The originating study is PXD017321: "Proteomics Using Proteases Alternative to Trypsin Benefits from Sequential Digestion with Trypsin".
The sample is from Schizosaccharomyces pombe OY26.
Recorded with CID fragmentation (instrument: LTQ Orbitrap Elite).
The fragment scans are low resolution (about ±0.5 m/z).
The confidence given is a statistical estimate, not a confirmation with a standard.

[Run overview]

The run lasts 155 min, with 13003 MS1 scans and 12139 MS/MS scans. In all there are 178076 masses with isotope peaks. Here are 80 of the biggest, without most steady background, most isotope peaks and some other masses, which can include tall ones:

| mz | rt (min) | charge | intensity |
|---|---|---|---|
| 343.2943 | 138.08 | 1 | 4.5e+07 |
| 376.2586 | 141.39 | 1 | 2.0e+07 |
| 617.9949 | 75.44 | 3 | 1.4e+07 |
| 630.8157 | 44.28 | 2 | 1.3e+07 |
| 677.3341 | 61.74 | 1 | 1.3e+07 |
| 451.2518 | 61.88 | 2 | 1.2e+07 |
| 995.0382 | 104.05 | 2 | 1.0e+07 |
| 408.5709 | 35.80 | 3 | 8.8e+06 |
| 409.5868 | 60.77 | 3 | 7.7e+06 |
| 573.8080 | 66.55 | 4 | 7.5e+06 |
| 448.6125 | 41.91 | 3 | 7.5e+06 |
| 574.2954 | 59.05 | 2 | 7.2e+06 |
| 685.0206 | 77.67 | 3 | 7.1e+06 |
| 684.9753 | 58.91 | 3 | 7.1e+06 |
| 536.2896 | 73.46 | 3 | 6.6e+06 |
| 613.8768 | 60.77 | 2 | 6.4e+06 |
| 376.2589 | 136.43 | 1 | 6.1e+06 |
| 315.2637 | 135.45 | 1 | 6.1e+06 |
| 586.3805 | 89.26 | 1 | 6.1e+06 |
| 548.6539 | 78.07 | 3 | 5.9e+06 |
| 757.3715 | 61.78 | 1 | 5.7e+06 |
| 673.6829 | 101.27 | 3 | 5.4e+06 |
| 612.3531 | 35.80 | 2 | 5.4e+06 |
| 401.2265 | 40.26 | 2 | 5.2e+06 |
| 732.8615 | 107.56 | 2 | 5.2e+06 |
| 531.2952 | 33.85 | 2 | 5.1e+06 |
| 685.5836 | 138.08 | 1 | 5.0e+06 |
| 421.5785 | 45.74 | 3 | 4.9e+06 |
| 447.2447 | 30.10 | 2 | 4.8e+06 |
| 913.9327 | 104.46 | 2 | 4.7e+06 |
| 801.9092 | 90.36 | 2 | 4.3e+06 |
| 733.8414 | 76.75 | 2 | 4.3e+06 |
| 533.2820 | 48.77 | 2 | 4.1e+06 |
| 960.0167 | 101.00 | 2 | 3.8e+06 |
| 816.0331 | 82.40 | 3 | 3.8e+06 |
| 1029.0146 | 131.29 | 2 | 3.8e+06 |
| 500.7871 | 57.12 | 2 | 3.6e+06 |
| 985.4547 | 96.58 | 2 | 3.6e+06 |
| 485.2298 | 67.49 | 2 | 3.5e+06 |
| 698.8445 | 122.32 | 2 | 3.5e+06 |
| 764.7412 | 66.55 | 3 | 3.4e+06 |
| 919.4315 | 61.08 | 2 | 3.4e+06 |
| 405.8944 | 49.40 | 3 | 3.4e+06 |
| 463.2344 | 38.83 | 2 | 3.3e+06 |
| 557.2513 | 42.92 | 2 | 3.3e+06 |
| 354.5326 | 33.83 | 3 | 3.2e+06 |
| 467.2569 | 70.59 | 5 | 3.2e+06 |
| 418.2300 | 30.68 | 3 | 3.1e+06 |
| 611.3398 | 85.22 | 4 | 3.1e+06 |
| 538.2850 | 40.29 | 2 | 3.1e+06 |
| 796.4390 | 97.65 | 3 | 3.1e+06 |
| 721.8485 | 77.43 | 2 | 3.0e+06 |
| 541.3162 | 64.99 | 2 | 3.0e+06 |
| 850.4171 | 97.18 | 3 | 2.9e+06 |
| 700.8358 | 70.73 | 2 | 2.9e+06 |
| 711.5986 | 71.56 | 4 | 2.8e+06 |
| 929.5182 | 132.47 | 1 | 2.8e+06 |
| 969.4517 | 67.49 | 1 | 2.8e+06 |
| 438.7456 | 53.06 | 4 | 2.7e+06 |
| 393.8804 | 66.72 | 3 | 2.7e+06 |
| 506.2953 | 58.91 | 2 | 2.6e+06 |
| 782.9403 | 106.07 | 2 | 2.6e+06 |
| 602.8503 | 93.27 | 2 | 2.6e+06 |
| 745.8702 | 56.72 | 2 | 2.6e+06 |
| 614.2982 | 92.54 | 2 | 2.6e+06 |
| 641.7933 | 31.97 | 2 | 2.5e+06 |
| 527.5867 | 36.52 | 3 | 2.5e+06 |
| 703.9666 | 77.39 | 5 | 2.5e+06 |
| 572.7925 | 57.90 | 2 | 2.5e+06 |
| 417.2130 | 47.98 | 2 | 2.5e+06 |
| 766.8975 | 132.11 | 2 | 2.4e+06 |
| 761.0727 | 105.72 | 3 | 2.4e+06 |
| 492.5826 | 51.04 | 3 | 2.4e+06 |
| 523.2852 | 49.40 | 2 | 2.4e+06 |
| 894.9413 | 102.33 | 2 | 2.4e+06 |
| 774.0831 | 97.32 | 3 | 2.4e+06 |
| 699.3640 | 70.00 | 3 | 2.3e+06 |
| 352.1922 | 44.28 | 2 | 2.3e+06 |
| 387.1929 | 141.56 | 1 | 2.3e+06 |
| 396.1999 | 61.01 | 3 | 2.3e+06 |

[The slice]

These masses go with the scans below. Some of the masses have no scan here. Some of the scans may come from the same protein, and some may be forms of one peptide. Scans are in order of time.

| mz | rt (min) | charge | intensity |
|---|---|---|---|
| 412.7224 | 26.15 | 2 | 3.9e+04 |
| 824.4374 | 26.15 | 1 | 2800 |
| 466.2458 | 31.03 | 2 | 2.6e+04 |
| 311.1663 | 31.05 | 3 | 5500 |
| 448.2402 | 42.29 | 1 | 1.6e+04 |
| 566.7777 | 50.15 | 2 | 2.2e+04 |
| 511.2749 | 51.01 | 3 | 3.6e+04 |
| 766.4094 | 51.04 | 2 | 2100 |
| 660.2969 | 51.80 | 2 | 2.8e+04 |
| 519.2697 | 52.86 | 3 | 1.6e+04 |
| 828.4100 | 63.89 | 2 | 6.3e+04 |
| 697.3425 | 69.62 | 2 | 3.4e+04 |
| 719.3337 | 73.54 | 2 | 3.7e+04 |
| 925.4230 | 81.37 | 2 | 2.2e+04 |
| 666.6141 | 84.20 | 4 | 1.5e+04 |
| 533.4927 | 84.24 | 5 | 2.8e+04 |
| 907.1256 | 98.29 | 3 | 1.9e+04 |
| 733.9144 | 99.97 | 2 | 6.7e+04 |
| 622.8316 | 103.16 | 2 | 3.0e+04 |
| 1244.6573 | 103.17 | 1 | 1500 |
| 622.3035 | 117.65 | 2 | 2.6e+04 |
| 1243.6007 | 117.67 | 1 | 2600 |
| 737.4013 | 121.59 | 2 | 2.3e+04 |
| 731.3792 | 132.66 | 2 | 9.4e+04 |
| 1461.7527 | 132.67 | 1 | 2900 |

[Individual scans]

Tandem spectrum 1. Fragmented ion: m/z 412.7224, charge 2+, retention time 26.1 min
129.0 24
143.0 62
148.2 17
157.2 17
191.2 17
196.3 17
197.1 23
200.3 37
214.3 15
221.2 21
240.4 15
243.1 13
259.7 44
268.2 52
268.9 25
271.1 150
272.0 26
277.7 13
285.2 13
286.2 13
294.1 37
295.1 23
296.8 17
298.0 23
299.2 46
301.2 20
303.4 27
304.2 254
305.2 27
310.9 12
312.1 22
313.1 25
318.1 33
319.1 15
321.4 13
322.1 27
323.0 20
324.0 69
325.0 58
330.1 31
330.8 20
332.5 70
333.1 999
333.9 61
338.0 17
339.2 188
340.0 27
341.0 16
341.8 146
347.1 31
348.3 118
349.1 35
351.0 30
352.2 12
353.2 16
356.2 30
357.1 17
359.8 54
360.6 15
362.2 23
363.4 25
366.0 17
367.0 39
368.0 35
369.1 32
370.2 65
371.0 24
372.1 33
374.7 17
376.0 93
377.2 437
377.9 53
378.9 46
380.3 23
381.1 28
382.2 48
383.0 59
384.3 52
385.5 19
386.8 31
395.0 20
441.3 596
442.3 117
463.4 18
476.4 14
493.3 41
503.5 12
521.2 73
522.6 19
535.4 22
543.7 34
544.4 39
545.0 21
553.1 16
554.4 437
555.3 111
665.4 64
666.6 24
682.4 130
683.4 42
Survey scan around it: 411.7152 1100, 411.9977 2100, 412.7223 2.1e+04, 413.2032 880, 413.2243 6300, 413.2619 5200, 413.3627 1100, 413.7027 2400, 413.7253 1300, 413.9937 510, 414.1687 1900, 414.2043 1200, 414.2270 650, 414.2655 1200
Assignment: AAQLHRE, probability 0.99
Matched peaks: y(2) at 304.2; y(3) at 441.3; y(4) at 554.4; y(5) at 682.4; y(5)^2 at 341.8; y(6)^2 at 377.2; b(3) at 271.1; b(4) at 384.3; b(5) at 521.2; b(6)^2 at 339.2; y(5)-NH3 at 665.4; b(4) isotope at 385.5; y(3) isotope at 442.3; y(4) isotope at 555.3; y(5) isotope at 683.4

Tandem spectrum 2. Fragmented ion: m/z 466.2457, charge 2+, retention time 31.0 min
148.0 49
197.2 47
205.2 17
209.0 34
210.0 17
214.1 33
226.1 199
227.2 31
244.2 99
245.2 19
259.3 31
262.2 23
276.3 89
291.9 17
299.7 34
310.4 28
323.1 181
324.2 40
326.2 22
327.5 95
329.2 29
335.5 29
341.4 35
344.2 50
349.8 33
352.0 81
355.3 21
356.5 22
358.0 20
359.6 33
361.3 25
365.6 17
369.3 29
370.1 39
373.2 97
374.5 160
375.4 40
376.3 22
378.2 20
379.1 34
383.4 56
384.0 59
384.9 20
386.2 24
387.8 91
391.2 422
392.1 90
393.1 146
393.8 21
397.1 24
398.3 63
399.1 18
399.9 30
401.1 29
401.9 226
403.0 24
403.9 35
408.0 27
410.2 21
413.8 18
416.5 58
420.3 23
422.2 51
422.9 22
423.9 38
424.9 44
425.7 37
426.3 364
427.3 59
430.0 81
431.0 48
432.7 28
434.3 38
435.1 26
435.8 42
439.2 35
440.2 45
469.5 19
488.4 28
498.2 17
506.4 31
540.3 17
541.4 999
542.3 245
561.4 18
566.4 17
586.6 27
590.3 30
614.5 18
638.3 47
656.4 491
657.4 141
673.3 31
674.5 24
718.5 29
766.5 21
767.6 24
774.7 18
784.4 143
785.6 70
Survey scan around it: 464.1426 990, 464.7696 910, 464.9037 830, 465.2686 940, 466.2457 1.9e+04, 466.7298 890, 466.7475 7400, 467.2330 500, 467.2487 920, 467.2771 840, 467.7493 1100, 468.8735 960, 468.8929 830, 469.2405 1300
Assignment: GRIVDDKE, probability 0.99
Matched peaks: y(1) at 148.0; y(2) at 276.3; y(3) at 391.2; b(4) at 426.3; b(5) at 541.4; b(6) at 656.4; b(7) at 784.4; y(3)-H2O at 373.2; b(2)-NH3 at 197.2; b(7)-H2O at 766.5; y(3) isotope at 392.1; b(4) isotope at 427.3; b(5) isotope at 542.3; b(6) isotope at 657.4; b(7) isotope at 785.6

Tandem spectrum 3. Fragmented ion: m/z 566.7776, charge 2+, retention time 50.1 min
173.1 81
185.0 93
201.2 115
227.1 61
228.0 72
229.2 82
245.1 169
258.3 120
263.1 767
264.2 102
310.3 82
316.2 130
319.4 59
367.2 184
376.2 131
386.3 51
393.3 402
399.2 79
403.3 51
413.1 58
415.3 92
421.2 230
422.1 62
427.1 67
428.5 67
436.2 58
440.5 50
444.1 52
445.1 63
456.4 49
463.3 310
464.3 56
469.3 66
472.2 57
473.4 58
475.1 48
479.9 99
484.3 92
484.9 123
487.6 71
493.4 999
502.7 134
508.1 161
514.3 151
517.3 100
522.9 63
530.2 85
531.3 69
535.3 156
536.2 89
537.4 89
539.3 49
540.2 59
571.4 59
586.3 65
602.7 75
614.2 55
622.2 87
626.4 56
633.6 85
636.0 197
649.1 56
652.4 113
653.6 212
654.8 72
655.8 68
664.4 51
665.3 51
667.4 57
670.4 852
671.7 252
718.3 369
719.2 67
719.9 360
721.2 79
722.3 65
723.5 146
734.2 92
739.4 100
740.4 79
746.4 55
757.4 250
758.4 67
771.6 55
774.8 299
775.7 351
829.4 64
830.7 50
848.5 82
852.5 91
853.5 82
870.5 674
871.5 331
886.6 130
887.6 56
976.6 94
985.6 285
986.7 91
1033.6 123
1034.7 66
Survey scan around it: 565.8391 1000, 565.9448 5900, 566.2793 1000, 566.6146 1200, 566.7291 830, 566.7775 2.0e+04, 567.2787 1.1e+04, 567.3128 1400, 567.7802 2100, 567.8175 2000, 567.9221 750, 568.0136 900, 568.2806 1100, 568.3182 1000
Assignment: VGKNGDVSLDE, probability 0.99
Matched peaks: y(2) at 263.1; y(3) at 376.2; y(4) at 463.3; y(7) at 734.2; y(8) at 848.5; y(9) at 976.6; y(10) at 1033.6; y(10)^2 at 517.3; b(4) at 399.2; b(5) at 456.4; b(6) at 571.4; b(7) at 670.4; b(8) at 757.4; b(9) at 870.5; b(10) at 985.6; b(10)^2 at 493.4; b(7)-H2O at 652.4; b(8)-H2O at 739.4; b(9)-H2O at 852.5; y(4) isotope at 464.3; b(8) isotope at 758.4; b(9) isotope at 871.5; b(10) isotope at 986.7; y(10) isotope at 1034.7

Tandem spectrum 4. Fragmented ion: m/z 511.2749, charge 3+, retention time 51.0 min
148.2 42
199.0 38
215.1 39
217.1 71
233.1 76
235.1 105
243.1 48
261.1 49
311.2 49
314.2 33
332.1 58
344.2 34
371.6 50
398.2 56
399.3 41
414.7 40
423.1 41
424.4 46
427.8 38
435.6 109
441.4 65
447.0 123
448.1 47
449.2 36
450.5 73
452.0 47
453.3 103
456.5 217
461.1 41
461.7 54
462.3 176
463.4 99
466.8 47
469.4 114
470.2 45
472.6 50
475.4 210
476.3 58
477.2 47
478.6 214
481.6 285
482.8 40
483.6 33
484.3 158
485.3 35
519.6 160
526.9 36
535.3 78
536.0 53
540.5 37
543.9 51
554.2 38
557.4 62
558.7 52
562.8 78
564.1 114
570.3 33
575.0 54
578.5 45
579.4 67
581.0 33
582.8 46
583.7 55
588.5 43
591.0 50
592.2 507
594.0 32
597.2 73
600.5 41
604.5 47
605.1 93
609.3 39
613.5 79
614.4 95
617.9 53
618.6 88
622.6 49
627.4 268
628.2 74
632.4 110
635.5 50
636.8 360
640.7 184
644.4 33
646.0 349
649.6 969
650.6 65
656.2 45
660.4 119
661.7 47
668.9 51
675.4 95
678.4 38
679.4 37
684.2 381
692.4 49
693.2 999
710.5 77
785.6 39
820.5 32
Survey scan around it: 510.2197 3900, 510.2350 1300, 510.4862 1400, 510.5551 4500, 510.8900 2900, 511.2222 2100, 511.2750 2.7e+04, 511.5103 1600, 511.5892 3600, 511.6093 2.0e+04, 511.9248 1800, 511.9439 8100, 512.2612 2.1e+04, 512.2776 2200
Assignment: FLHKNTKSLLDSE, probability 0.99
Matched peaks: y(1) at 148.2; y(2) at 235.1; y(8)^2 at 447.0; y(11)^2 at 636.8; b(3) at 398.2; b(7)^2 at 435.6; b(10)^2 at 592.2; b(11)^2 at 649.6; b(12)-H2O^2 or y(12)-H2O^2 at 684.2; y(12)^2 or b(12)^2 at 693.2

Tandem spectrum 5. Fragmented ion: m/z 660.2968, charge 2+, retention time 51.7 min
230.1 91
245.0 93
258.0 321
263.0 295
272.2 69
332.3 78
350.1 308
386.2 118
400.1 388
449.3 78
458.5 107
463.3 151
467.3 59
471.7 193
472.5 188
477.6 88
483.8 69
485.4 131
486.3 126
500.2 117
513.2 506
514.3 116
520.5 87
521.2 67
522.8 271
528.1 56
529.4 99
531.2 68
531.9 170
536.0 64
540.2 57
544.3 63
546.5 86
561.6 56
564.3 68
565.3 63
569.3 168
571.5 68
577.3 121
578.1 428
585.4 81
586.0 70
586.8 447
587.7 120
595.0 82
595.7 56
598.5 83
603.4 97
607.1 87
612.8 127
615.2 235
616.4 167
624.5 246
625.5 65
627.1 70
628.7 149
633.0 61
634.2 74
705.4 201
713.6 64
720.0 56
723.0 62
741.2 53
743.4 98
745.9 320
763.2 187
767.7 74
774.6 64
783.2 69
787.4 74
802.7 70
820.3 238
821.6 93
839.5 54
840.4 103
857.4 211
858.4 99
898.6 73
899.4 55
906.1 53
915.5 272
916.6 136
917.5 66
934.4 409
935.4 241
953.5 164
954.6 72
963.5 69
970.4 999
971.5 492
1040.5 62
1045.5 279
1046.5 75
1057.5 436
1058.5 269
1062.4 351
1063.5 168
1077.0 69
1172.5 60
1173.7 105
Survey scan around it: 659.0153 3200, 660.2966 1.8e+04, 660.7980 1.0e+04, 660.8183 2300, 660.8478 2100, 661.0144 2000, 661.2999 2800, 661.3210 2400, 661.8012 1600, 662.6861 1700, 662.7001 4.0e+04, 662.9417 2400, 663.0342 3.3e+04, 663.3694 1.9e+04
Assignment: AWQNDKNISDE, probability 0.99
Matched peaks: y(2) at 263.0; y(3) at 350.1; y(4) at 463.3; y(5) at 577.3; y(6) at 705.4; y(7) at 820.3; y(8) at 934.4; y(9) at 1062.4; y(9)^2 at 531.9; b(2) at 258.0; b(3) at 386.2; b(4) at 500.2; b(5) at 615.2; b(6) at 743.4; b(7) at 857.4; b(8) at 970.4; b(9) at 1057.5; b(9)^2 at 529.4; b(10) at 1172.5; b(10)^2 at 586.8; y(2)-H2O at 245.0; b(8)-NH3 at 953.5; b(9)-NH3 at 1040.5; a(2) at 230.1; b(7) isotope at 858.4; y(8) isotope at 935.4; b(8)-NH3 isotope at 954.6; b(8) isotope at 971.5; b(9) isotope at 1058.5; y(9) isotope at 1063.5

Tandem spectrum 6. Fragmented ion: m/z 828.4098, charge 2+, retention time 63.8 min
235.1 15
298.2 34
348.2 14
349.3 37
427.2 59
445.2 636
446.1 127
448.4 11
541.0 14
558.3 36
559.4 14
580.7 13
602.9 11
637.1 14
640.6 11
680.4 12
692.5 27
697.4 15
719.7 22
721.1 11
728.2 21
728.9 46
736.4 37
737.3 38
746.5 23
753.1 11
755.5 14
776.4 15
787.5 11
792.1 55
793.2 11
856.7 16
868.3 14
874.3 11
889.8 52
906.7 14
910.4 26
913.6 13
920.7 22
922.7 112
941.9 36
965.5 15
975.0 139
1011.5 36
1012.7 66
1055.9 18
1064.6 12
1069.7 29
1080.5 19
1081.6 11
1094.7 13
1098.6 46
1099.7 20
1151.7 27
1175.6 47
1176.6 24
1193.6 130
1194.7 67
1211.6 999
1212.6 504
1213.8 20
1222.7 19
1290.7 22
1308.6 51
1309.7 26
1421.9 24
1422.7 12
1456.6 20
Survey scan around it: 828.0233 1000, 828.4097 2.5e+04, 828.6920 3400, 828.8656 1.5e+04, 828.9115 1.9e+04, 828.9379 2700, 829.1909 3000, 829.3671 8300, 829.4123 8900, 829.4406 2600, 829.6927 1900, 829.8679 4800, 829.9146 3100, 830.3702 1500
Assignment: AAYKSSQSSTSIPLSE, probability 0.99
Matched peaks: y(2) at 235.1; y(3) at 348.2; y(4) at 445.2; y(5) at 558.3; y(7) at 746.5; b(7) at 736.4; b(9) at 910.4; b(10) at 1011.5; b(11) at 1098.6; b(12) at 1211.6; b(13) at 1308.6; b(14) at 1421.9; y(4)-H2O at 427.2; b(12)-H2O at 1193.6; b(13)-H2O at 1290.7; y(4) isotope at 446.1; y(5) isotope at 559.4; b(11) isotope at 1099.7; b(12) isotope at 1212.6; b(13) isotope at 1309.7; b(14) isotope at 1422.7

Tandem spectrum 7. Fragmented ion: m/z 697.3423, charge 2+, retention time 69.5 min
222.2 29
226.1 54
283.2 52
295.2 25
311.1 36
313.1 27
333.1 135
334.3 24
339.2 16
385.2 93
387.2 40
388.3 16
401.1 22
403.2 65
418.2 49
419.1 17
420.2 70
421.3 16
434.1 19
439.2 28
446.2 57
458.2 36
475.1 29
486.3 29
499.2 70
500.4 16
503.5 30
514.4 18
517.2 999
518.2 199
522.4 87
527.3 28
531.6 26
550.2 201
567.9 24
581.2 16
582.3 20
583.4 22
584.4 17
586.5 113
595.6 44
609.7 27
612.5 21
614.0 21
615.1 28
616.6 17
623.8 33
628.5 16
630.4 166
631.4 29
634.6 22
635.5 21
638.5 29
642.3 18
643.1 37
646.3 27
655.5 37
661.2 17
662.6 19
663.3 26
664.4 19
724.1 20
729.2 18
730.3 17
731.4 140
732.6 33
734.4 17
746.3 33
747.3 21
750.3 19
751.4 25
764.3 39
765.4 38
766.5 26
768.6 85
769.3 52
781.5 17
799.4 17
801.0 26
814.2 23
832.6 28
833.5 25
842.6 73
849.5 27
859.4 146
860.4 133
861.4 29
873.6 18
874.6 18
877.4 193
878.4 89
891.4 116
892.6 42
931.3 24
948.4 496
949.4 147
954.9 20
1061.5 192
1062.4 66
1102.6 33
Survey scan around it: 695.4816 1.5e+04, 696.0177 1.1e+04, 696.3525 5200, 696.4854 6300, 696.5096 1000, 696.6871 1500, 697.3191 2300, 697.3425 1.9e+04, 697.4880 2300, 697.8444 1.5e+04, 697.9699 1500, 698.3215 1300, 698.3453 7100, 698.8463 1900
Assignment: FGQIGC[+57.0215]TLPKSGE, probability 0.99
Matched peaks: y(4) at 420.2; y(5) at 517.2; y(6) at 630.4; y(7) at 731.4; y(8) at 891.4; y(9) at 948.4; y(10) at 1061.5; b(3) at 333.1; b(4) at 446.2; b(6) at 663.3; b(7) at 764.3; b(8) at 877.4; b(10) at 1102.6; y(4)-NH3 at 403.2; y(5)-H2O at 499.2; y(10)-H2O^2 at 522.4; b(5)-NH3 at 486.3; b(6)-NH3 at 646.3; b(7)-H2O at 746.3; b(8)-H2O at 859.4; a(4) at 418.2; y(11)-H2O^2 or b(11)-H2O^2 at 586.5; y(4) isotope at 421.3; y(5) isotope at 518.2; y(6) isotope at 631.4; b(8) isotope at 878.4; y(8) isotope at 892.6; y(9) isotope at 949.4; y(10) isotope at 1062.4

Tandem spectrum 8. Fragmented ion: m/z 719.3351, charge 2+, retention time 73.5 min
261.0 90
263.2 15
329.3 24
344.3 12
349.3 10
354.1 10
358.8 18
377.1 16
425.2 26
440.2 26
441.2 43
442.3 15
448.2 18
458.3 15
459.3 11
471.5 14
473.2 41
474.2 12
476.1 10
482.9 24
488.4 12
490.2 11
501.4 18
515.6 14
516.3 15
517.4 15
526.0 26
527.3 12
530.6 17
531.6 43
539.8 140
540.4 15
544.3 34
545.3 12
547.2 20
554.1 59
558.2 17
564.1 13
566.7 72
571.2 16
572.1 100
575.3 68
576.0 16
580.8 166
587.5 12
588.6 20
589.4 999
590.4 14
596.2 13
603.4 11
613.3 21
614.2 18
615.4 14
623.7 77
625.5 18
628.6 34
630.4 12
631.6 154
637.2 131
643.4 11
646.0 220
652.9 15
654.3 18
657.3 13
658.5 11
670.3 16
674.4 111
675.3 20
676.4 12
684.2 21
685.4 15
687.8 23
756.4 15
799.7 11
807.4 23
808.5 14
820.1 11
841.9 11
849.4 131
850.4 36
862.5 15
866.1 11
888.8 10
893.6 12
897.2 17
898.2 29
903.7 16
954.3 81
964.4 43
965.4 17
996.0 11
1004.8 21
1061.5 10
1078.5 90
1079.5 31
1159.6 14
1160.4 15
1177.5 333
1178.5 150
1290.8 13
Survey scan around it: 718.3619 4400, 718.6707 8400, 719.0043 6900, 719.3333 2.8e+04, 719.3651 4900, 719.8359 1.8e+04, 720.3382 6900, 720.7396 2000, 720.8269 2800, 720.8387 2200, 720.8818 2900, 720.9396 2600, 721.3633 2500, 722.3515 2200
Assignment: RGGSDSAAFDNVIE, probability 0.99
Matched peaks: y(2) at 261.0; y(5) at 589.4; y(7) at 807.4; b(5) at 473.2; b(7) at 631.6; b(9) at 849.4; b(10) at 964.4; b(11) at 1078.5; b(11)^2 at 539.8; b(12) at 1177.5; b(13)^2 at 646.0; y(5)-NH3 at 572.1; b(7)-H2O at 613.3; b(8)-H2O at 684.2; a(8) at 674.4; y(5) isotope at 590.4; y(7) isotope at 808.5; b(9) isotope at 850.4; b(10) isotope at 965.4; b(11) isotope at 1079.5; b(12) isotope at 1178.5

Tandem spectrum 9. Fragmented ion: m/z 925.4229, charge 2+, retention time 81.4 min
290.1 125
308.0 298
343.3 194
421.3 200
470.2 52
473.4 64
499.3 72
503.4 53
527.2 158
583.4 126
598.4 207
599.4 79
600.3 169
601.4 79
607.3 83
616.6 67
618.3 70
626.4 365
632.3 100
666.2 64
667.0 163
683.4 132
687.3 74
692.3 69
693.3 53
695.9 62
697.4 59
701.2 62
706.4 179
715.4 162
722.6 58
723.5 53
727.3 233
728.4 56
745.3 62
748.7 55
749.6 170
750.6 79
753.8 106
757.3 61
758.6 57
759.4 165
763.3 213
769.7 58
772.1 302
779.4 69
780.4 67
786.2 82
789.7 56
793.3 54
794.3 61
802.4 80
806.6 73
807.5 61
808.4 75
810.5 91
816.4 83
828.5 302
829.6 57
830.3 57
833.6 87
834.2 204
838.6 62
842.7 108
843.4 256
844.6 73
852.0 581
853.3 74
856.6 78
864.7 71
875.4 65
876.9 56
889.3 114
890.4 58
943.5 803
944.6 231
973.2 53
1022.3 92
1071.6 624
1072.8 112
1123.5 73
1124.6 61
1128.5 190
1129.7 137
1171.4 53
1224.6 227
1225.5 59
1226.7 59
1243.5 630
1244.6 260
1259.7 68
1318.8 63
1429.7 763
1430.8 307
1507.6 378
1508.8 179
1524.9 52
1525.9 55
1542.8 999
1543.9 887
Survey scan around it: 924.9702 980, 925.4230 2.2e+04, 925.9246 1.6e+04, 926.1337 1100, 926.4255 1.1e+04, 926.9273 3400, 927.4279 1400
Assignment: VSRPSVTTDQGDWLC[+57.0215]E, probability 0.99
Matched peaks: y(2) at 308.0; y(3) at 421.3; y(4) at 607.3; y(6) at 779.4; y(8) at 1022.3; y(9) at 1123.5; y(10) at 1224.6; y(13) at 1507.6; b(3) at 343.3; b(5) at 527.2; b(6) at 626.4; b(7) at 727.3; b(8) at 828.5; b(9) at 943.5; b(10) at 1071.6; b(11) at 1128.5; b(12) at 1243.5; b(13) at 1429.7; b(13)^2 at 715.4; b(14) at 1542.8; b(14)^2 at 772.1; b(15)^2 at 852.0; y(2)-H2O at 290.1; y(7)-H2O at 889.3; b(8)-H2O at 810.5; b(12)-NH3 at 1226.7; a(5) at 499.3; a(6) at 598.4; b(7) isotope at 728.4; b(8) isotope at 829.6; b(9) isotope at 944.6; y(9) isotope at 1124.6; b(11) isotope at 1129.7; b(12) isotope at 1244.6; b(13) isotope at 1430.8; y(13) isotope at 1508.8; b(14) isotope at 1543.9

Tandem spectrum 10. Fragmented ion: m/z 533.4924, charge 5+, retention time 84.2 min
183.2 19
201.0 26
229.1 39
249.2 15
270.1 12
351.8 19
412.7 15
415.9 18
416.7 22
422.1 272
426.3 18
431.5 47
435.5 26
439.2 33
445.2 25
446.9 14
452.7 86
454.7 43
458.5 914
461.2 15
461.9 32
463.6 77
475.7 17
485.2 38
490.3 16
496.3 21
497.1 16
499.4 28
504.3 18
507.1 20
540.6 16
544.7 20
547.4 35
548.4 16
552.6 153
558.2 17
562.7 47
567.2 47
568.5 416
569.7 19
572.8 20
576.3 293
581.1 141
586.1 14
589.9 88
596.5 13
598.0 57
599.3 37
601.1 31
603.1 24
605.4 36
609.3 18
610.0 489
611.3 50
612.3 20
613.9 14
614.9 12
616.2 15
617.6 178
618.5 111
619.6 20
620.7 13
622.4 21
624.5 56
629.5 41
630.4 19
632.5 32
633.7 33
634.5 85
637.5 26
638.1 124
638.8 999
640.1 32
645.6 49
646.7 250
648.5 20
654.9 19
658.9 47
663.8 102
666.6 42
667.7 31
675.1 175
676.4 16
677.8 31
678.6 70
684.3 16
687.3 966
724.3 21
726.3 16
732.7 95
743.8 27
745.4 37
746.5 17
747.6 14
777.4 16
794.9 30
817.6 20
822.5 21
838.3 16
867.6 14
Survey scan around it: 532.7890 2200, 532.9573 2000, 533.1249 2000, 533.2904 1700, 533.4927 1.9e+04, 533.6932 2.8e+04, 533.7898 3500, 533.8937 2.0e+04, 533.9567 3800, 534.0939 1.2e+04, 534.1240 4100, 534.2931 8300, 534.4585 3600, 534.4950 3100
Assignment: IDLKFQGKTFLPGDGGLVKRTVNC[+57.0215], probability 0.99
Matched peaks: y(10)^2 at 552.6; y(11)^2 at 610.0; y(12)^2 at 638.8; y(13)^2 at 687.3; y(13)^3 at 458.5; b(2) at 229.1; b(5) at 617.6; b(6) at 745.4; b(10)^2 at 589.9; b(11)^2 at 646.7; b(6) isotope at 746.5

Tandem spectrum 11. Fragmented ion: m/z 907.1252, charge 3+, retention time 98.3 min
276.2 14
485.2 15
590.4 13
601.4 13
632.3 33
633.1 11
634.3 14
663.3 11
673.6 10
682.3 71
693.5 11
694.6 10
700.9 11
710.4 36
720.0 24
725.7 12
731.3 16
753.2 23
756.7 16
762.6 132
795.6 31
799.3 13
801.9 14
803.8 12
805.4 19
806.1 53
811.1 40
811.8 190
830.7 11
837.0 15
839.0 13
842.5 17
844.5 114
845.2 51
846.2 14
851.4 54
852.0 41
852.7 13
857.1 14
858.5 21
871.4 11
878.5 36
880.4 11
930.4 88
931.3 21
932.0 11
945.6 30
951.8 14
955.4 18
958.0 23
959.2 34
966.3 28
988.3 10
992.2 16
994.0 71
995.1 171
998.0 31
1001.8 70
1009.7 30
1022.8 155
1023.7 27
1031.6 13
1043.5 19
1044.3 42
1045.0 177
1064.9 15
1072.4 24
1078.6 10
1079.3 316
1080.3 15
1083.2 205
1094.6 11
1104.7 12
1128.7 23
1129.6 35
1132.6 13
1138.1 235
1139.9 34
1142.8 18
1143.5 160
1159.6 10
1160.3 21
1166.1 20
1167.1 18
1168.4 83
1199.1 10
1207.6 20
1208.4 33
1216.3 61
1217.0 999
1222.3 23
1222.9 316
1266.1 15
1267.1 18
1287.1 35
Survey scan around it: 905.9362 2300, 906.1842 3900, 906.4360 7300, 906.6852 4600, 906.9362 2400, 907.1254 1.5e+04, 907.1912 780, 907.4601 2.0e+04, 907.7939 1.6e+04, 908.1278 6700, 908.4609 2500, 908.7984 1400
Assignment: TSVPGIYAAGDC[+57.0215]RRGQSLVVWGIQE, probability 0.99
Matched peaks: y(5) at 632.3; y(14)^2 at 844.5; y(16)^2 at 930.4; y(17)^2 at 966.3; y(18)^2 at 1001.8; y(19)^2 at 1083.2; y(21)^2 at 1168.4; y(22)^2 at 1217.0; y(22)^3 at 811.8; b(18)^2 at 945.6; b(19)^2 at 995.1; b(22)^2 at 1166.1; b(23)^2 at 1222.9; y(5) isotope at 633.1

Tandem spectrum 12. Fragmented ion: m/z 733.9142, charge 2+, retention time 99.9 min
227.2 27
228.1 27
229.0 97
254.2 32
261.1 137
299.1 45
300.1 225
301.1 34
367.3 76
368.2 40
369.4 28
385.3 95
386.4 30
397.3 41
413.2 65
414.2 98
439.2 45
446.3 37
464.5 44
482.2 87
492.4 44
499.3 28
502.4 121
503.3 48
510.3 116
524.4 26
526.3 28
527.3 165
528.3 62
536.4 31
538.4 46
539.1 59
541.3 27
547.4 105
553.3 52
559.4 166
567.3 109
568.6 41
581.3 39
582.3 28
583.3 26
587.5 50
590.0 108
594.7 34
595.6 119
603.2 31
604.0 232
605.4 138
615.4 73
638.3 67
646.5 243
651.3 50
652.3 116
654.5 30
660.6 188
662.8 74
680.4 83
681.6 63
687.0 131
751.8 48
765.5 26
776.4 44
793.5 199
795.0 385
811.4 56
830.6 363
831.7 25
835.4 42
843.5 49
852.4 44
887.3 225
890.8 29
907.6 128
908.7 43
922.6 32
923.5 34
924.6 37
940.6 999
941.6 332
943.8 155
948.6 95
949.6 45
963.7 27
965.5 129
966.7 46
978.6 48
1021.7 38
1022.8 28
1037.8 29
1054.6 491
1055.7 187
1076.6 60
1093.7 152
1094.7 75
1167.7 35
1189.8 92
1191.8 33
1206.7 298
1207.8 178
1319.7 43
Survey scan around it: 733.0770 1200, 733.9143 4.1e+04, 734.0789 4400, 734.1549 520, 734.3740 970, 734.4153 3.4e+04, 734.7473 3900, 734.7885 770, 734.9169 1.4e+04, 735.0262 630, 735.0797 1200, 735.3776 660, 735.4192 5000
Assignment: LDAINPNNLKILE, probability 0.99
Matched peaks: y(2) at 261.1; y(4) at 502.4; y(5) at 615.4; y(7) at 843.5; y(8) at 940.6; y(9) at 1054.6; y(10) at 1167.7; b(2) at 229.0; b(3) at 300.1; b(4) at 413.2; b(5) at 527.3; b(8) at 852.4; b(9) at 965.5; b(10) at 1093.7; b(10)^2 at 547.4; b(11) at 1206.7; b(11)^2 at 604.0; b(12) at 1319.7; b(12)^2 at 660.6; y(8)-H2O at 922.6; y(8)-NH3 at 923.5; b(5)-NH3 at 510.3; b(8)-NH3 at 835.4; b(9)-NH3 at 948.6; b(10)-NH3 at 1076.6; b(11)-NH3 at 1189.8; a(4) at 385.3; a(5) at 499.3; y(4) isotope at 503.3; b(5) isotope at 528.3; y(8) isotope at 941.6; b(9)-NH3 isotope at 949.6; b(9) isotope at 966.7; y(9) isotope at 1055.7; b(10) isotope at 1094.7; b(11) isotope at 1207.8

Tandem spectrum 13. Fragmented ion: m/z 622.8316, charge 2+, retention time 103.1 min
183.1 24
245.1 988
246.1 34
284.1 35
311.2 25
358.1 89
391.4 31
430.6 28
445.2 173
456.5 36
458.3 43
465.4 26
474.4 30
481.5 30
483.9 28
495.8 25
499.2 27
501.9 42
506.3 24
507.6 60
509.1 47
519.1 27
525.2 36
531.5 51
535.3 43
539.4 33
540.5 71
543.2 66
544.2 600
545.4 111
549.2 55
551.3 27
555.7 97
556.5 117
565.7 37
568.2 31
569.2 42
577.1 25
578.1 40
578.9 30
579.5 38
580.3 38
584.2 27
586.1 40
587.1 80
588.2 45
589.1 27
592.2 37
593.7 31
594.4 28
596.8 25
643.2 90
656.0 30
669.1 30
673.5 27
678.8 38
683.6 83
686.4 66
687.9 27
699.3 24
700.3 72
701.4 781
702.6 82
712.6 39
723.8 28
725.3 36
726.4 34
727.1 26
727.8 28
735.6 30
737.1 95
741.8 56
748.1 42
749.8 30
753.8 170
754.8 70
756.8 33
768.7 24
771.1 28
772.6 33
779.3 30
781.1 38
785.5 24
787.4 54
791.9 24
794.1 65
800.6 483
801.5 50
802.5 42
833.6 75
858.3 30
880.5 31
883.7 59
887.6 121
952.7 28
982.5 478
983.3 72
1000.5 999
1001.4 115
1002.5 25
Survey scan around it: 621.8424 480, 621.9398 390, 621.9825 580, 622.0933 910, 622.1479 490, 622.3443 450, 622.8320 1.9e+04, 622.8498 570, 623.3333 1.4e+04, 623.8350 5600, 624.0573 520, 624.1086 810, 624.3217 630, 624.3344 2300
Assignment: LLC[+57.0215]ASGVVSLPE, probability 0.99
Matched peaks: y(2) at 245.1; y(3) at 358.1; y(4) at 445.2; y(5) at 544.2; y(6) at 643.2; y(7) at 700.3; y(8) at 787.4; b(7) at 701.4; b(8) at 800.6; b(9) at 887.6; b(10) at 1000.5; b(6)-H2O at 584.2; b(10)-H2O at 982.5; b(8) isotope at 801.5; b(10)-H2O isotope at 983.3; b(10) isotope at 1001.4

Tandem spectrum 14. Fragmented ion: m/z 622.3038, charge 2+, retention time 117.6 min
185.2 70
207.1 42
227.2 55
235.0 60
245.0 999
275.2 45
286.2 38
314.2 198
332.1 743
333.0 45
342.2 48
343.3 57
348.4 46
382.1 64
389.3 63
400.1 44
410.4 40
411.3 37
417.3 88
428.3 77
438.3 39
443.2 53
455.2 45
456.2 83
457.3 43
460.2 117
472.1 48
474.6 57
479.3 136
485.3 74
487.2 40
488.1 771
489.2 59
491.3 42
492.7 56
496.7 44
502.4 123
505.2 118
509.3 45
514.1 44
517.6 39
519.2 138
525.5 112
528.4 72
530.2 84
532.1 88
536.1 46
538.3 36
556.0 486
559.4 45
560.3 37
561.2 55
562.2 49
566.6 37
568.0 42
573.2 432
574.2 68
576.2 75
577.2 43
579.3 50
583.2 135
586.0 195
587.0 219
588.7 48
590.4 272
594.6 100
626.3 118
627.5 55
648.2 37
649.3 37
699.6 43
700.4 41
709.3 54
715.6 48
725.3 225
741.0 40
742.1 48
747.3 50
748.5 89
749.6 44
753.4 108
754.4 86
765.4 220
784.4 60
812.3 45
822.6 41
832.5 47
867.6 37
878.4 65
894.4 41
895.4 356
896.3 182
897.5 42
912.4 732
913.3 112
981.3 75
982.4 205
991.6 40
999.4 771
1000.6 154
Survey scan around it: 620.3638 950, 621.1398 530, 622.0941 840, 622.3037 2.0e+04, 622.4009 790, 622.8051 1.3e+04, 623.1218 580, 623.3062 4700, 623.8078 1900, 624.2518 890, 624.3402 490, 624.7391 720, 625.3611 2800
Assignment: YAIGNVFFSPE, probability 0.98
Matched peaks: y(2) at 245.0; y(3) at 332.1; y(4) at 479.3; y(5) at 626.3; y(6) at 725.3; y(8) at 896.3; b(2) at 235.0; b(5) at 519.2; b(7) at 765.4; b(8) at 912.4; b(9) at 999.4; y(8)-H2O at 878.4; b(7)-H2O at 747.3; b(8)-H2O at 894.4; b(8)-NH3 at 895.4; b(9)-NH3 at 982.4; a(2) at 207.1; y(5) isotope at 627.5; y(8) isotope at 897.5; b(8) isotope at 913.3; b(9) isotope at 1000.6

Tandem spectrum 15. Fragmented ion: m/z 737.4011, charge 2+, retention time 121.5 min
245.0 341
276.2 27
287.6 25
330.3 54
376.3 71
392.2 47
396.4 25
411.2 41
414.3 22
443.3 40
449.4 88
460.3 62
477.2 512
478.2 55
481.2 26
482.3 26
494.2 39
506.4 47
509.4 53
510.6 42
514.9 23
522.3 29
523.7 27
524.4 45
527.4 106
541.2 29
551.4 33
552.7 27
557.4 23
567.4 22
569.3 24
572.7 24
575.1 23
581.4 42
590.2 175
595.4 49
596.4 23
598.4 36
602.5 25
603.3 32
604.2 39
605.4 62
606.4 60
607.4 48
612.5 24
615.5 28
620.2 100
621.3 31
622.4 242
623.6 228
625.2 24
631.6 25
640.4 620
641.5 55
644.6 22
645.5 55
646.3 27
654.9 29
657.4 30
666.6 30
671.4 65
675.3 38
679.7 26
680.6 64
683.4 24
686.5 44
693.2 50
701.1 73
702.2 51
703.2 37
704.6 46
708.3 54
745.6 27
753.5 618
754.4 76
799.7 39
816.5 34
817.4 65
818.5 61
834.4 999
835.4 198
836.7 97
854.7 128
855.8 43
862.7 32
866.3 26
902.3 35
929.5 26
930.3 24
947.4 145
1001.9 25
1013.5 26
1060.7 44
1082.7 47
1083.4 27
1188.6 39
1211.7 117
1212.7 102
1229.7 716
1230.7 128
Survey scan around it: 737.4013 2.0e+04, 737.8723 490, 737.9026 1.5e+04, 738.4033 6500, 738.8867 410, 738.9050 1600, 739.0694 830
Assignment: ALTQLLLTNNFPE, probability 0.99
Matched peaks: y(2) at 245.0; y(3) at 392.2; y(5) at 620.2; y(7) at 834.4; y(8) at 947.4; y(10) at 1188.6; b(4) at 414.3; b(5) at 527.4; b(6) at 640.4; b(7) at 753.5; b(8) at 854.7; b(10) at 1082.7; b(11) at 1229.7; y(5)-NH3 at 603.3; y(7)-H2O at 816.5; y(8)-H2O at 929.5; b(6)-H2O at 622.4; b(11)-H2O at 1211.7; y(5) isotope at 621.3; b(6) isotope at 641.5; b(7) isotope at 754.4; y(7) isotope at 835.4; b(8) isotope at 855.8; b(11) isotope at 1230.7

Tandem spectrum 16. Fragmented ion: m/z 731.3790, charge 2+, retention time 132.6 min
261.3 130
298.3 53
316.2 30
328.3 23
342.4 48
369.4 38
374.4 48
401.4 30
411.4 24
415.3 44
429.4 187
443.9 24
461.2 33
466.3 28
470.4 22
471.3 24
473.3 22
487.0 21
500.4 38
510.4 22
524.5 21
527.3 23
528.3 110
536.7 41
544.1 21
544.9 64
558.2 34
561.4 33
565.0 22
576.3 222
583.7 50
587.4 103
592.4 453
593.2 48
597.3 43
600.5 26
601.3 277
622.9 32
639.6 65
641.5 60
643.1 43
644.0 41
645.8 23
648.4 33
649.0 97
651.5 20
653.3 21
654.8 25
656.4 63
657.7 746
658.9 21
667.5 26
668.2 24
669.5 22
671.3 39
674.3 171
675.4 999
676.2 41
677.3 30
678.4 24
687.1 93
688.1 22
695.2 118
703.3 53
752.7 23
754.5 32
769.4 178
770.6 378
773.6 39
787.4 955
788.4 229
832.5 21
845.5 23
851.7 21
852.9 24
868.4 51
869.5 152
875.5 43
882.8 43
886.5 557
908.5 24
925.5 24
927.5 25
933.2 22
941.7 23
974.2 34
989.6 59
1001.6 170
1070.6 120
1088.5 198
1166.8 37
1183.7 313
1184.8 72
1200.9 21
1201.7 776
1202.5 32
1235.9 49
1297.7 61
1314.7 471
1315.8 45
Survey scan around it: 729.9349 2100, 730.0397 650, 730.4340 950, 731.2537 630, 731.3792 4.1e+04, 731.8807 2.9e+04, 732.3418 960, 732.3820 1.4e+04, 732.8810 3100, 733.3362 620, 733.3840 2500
Assignment: LIDMNSIVDSLIE, probability 0.99
Matched peaks: y(2) at 261.3; y(3) at 374.4; y(4) at 461.2; y(5) at 576.3; y(6) at 675.4; y(8) at 875.5; b(3) at 342.4; b(4) at 473.3; b(5) at 587.4; b(6) at 674.3; b(7) at 787.4; b(8) at 886.5; b(9) at 1001.6; b(10) at 1088.5; b(11) at 1201.7; b(12) at 1314.7; b(6)-H2O at 656.4; b(7)-H2O at 769.4; b(8)-NH3 at 869.5; b(10)-H2O at 1070.6; b(11)-H2O at 1183.7; b(12)-NH3 at 1297.7; b(11)-H2O isotope at 1184.8; b(11) isotope at 1202.5; b(12) isotope at 1315.8

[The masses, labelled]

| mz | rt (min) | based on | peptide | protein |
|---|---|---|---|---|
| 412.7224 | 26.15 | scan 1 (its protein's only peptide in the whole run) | AAQLHRE | rhp6 (rests on one peptide) |
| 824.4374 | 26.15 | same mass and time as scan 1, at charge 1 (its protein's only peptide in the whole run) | AAQLHRE | rhp6 (rests on one peptide) |
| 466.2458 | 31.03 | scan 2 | GRIVDDKE | glt1 |
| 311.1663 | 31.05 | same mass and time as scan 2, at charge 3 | GRIVDDKE | glt1 |
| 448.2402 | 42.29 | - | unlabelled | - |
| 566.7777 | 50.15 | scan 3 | VGKNGDVSLDE | glt1 |
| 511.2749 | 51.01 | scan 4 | FLHKNTKSLLDSE | glt1 |
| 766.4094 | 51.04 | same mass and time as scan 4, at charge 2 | FLHKNTKSLLDSE | glt1 |
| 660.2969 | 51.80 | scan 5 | AWQNDKNISDE | glt1 |
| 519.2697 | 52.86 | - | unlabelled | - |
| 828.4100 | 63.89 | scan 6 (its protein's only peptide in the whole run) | AAYKSSQSSTSIPLSE | SPAC26H5.09c (rests on one peptide) |
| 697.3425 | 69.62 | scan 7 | FGQIGC[+57.0215]TLPKSGE | glt1 |
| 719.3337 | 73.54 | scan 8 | RGGSDSAAFDNVIE | glt1 |
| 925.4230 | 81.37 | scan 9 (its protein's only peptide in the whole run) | VSRPSVTTDQGDWLC[+57.0215]E | dri1 (rests on one peptide) |
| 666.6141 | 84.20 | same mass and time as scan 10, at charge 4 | IDLKFQGKTFLPGDGGLVKRTVNC[+57.0215] | glt1 |
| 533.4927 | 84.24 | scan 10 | IDLKFQGKTFLPGDGGLVKRTVNC[+57.0215] | glt1 |
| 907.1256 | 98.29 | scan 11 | TSVPGIYAAGDC[+57.0215]RRGQSLVVWGIQE | glt1 |
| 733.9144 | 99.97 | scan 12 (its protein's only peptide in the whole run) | LDAINPNNLKILE | SPCC663.13c (rests on one peptide) |
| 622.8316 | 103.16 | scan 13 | LLC[+57.0215]ASGVVSLPE | glt1 |
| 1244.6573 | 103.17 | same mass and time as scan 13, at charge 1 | LLC[+57.0215]ASGVVSLPE | glt1 |
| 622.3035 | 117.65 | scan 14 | YAIGNVFFSPE | glt1 |
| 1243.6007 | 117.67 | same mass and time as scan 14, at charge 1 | YAIGNVFFSPE | glt1 |
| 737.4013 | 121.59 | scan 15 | ALTQLLLTNNFPE | glt1 |
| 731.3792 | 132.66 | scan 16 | LIDMNSIVDSLIE | glt1 |
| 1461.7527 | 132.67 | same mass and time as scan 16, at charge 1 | LIDMNSIVDSLIE | glt1 |

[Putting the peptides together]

- Scans 2, 3, 4, 5, 7, 8, 10, 11, 13, 14, 15 and 16: 12 peptides of Glutamate synthase [NADH] (glt1, Q9C102). These scans cover residues 127-150, 341-366, 375-385, 471-478, 497-509, 1691-1703, 1828-1838, 1874-1886, 2056-2080 and 2088-2111 of its 2111 residues.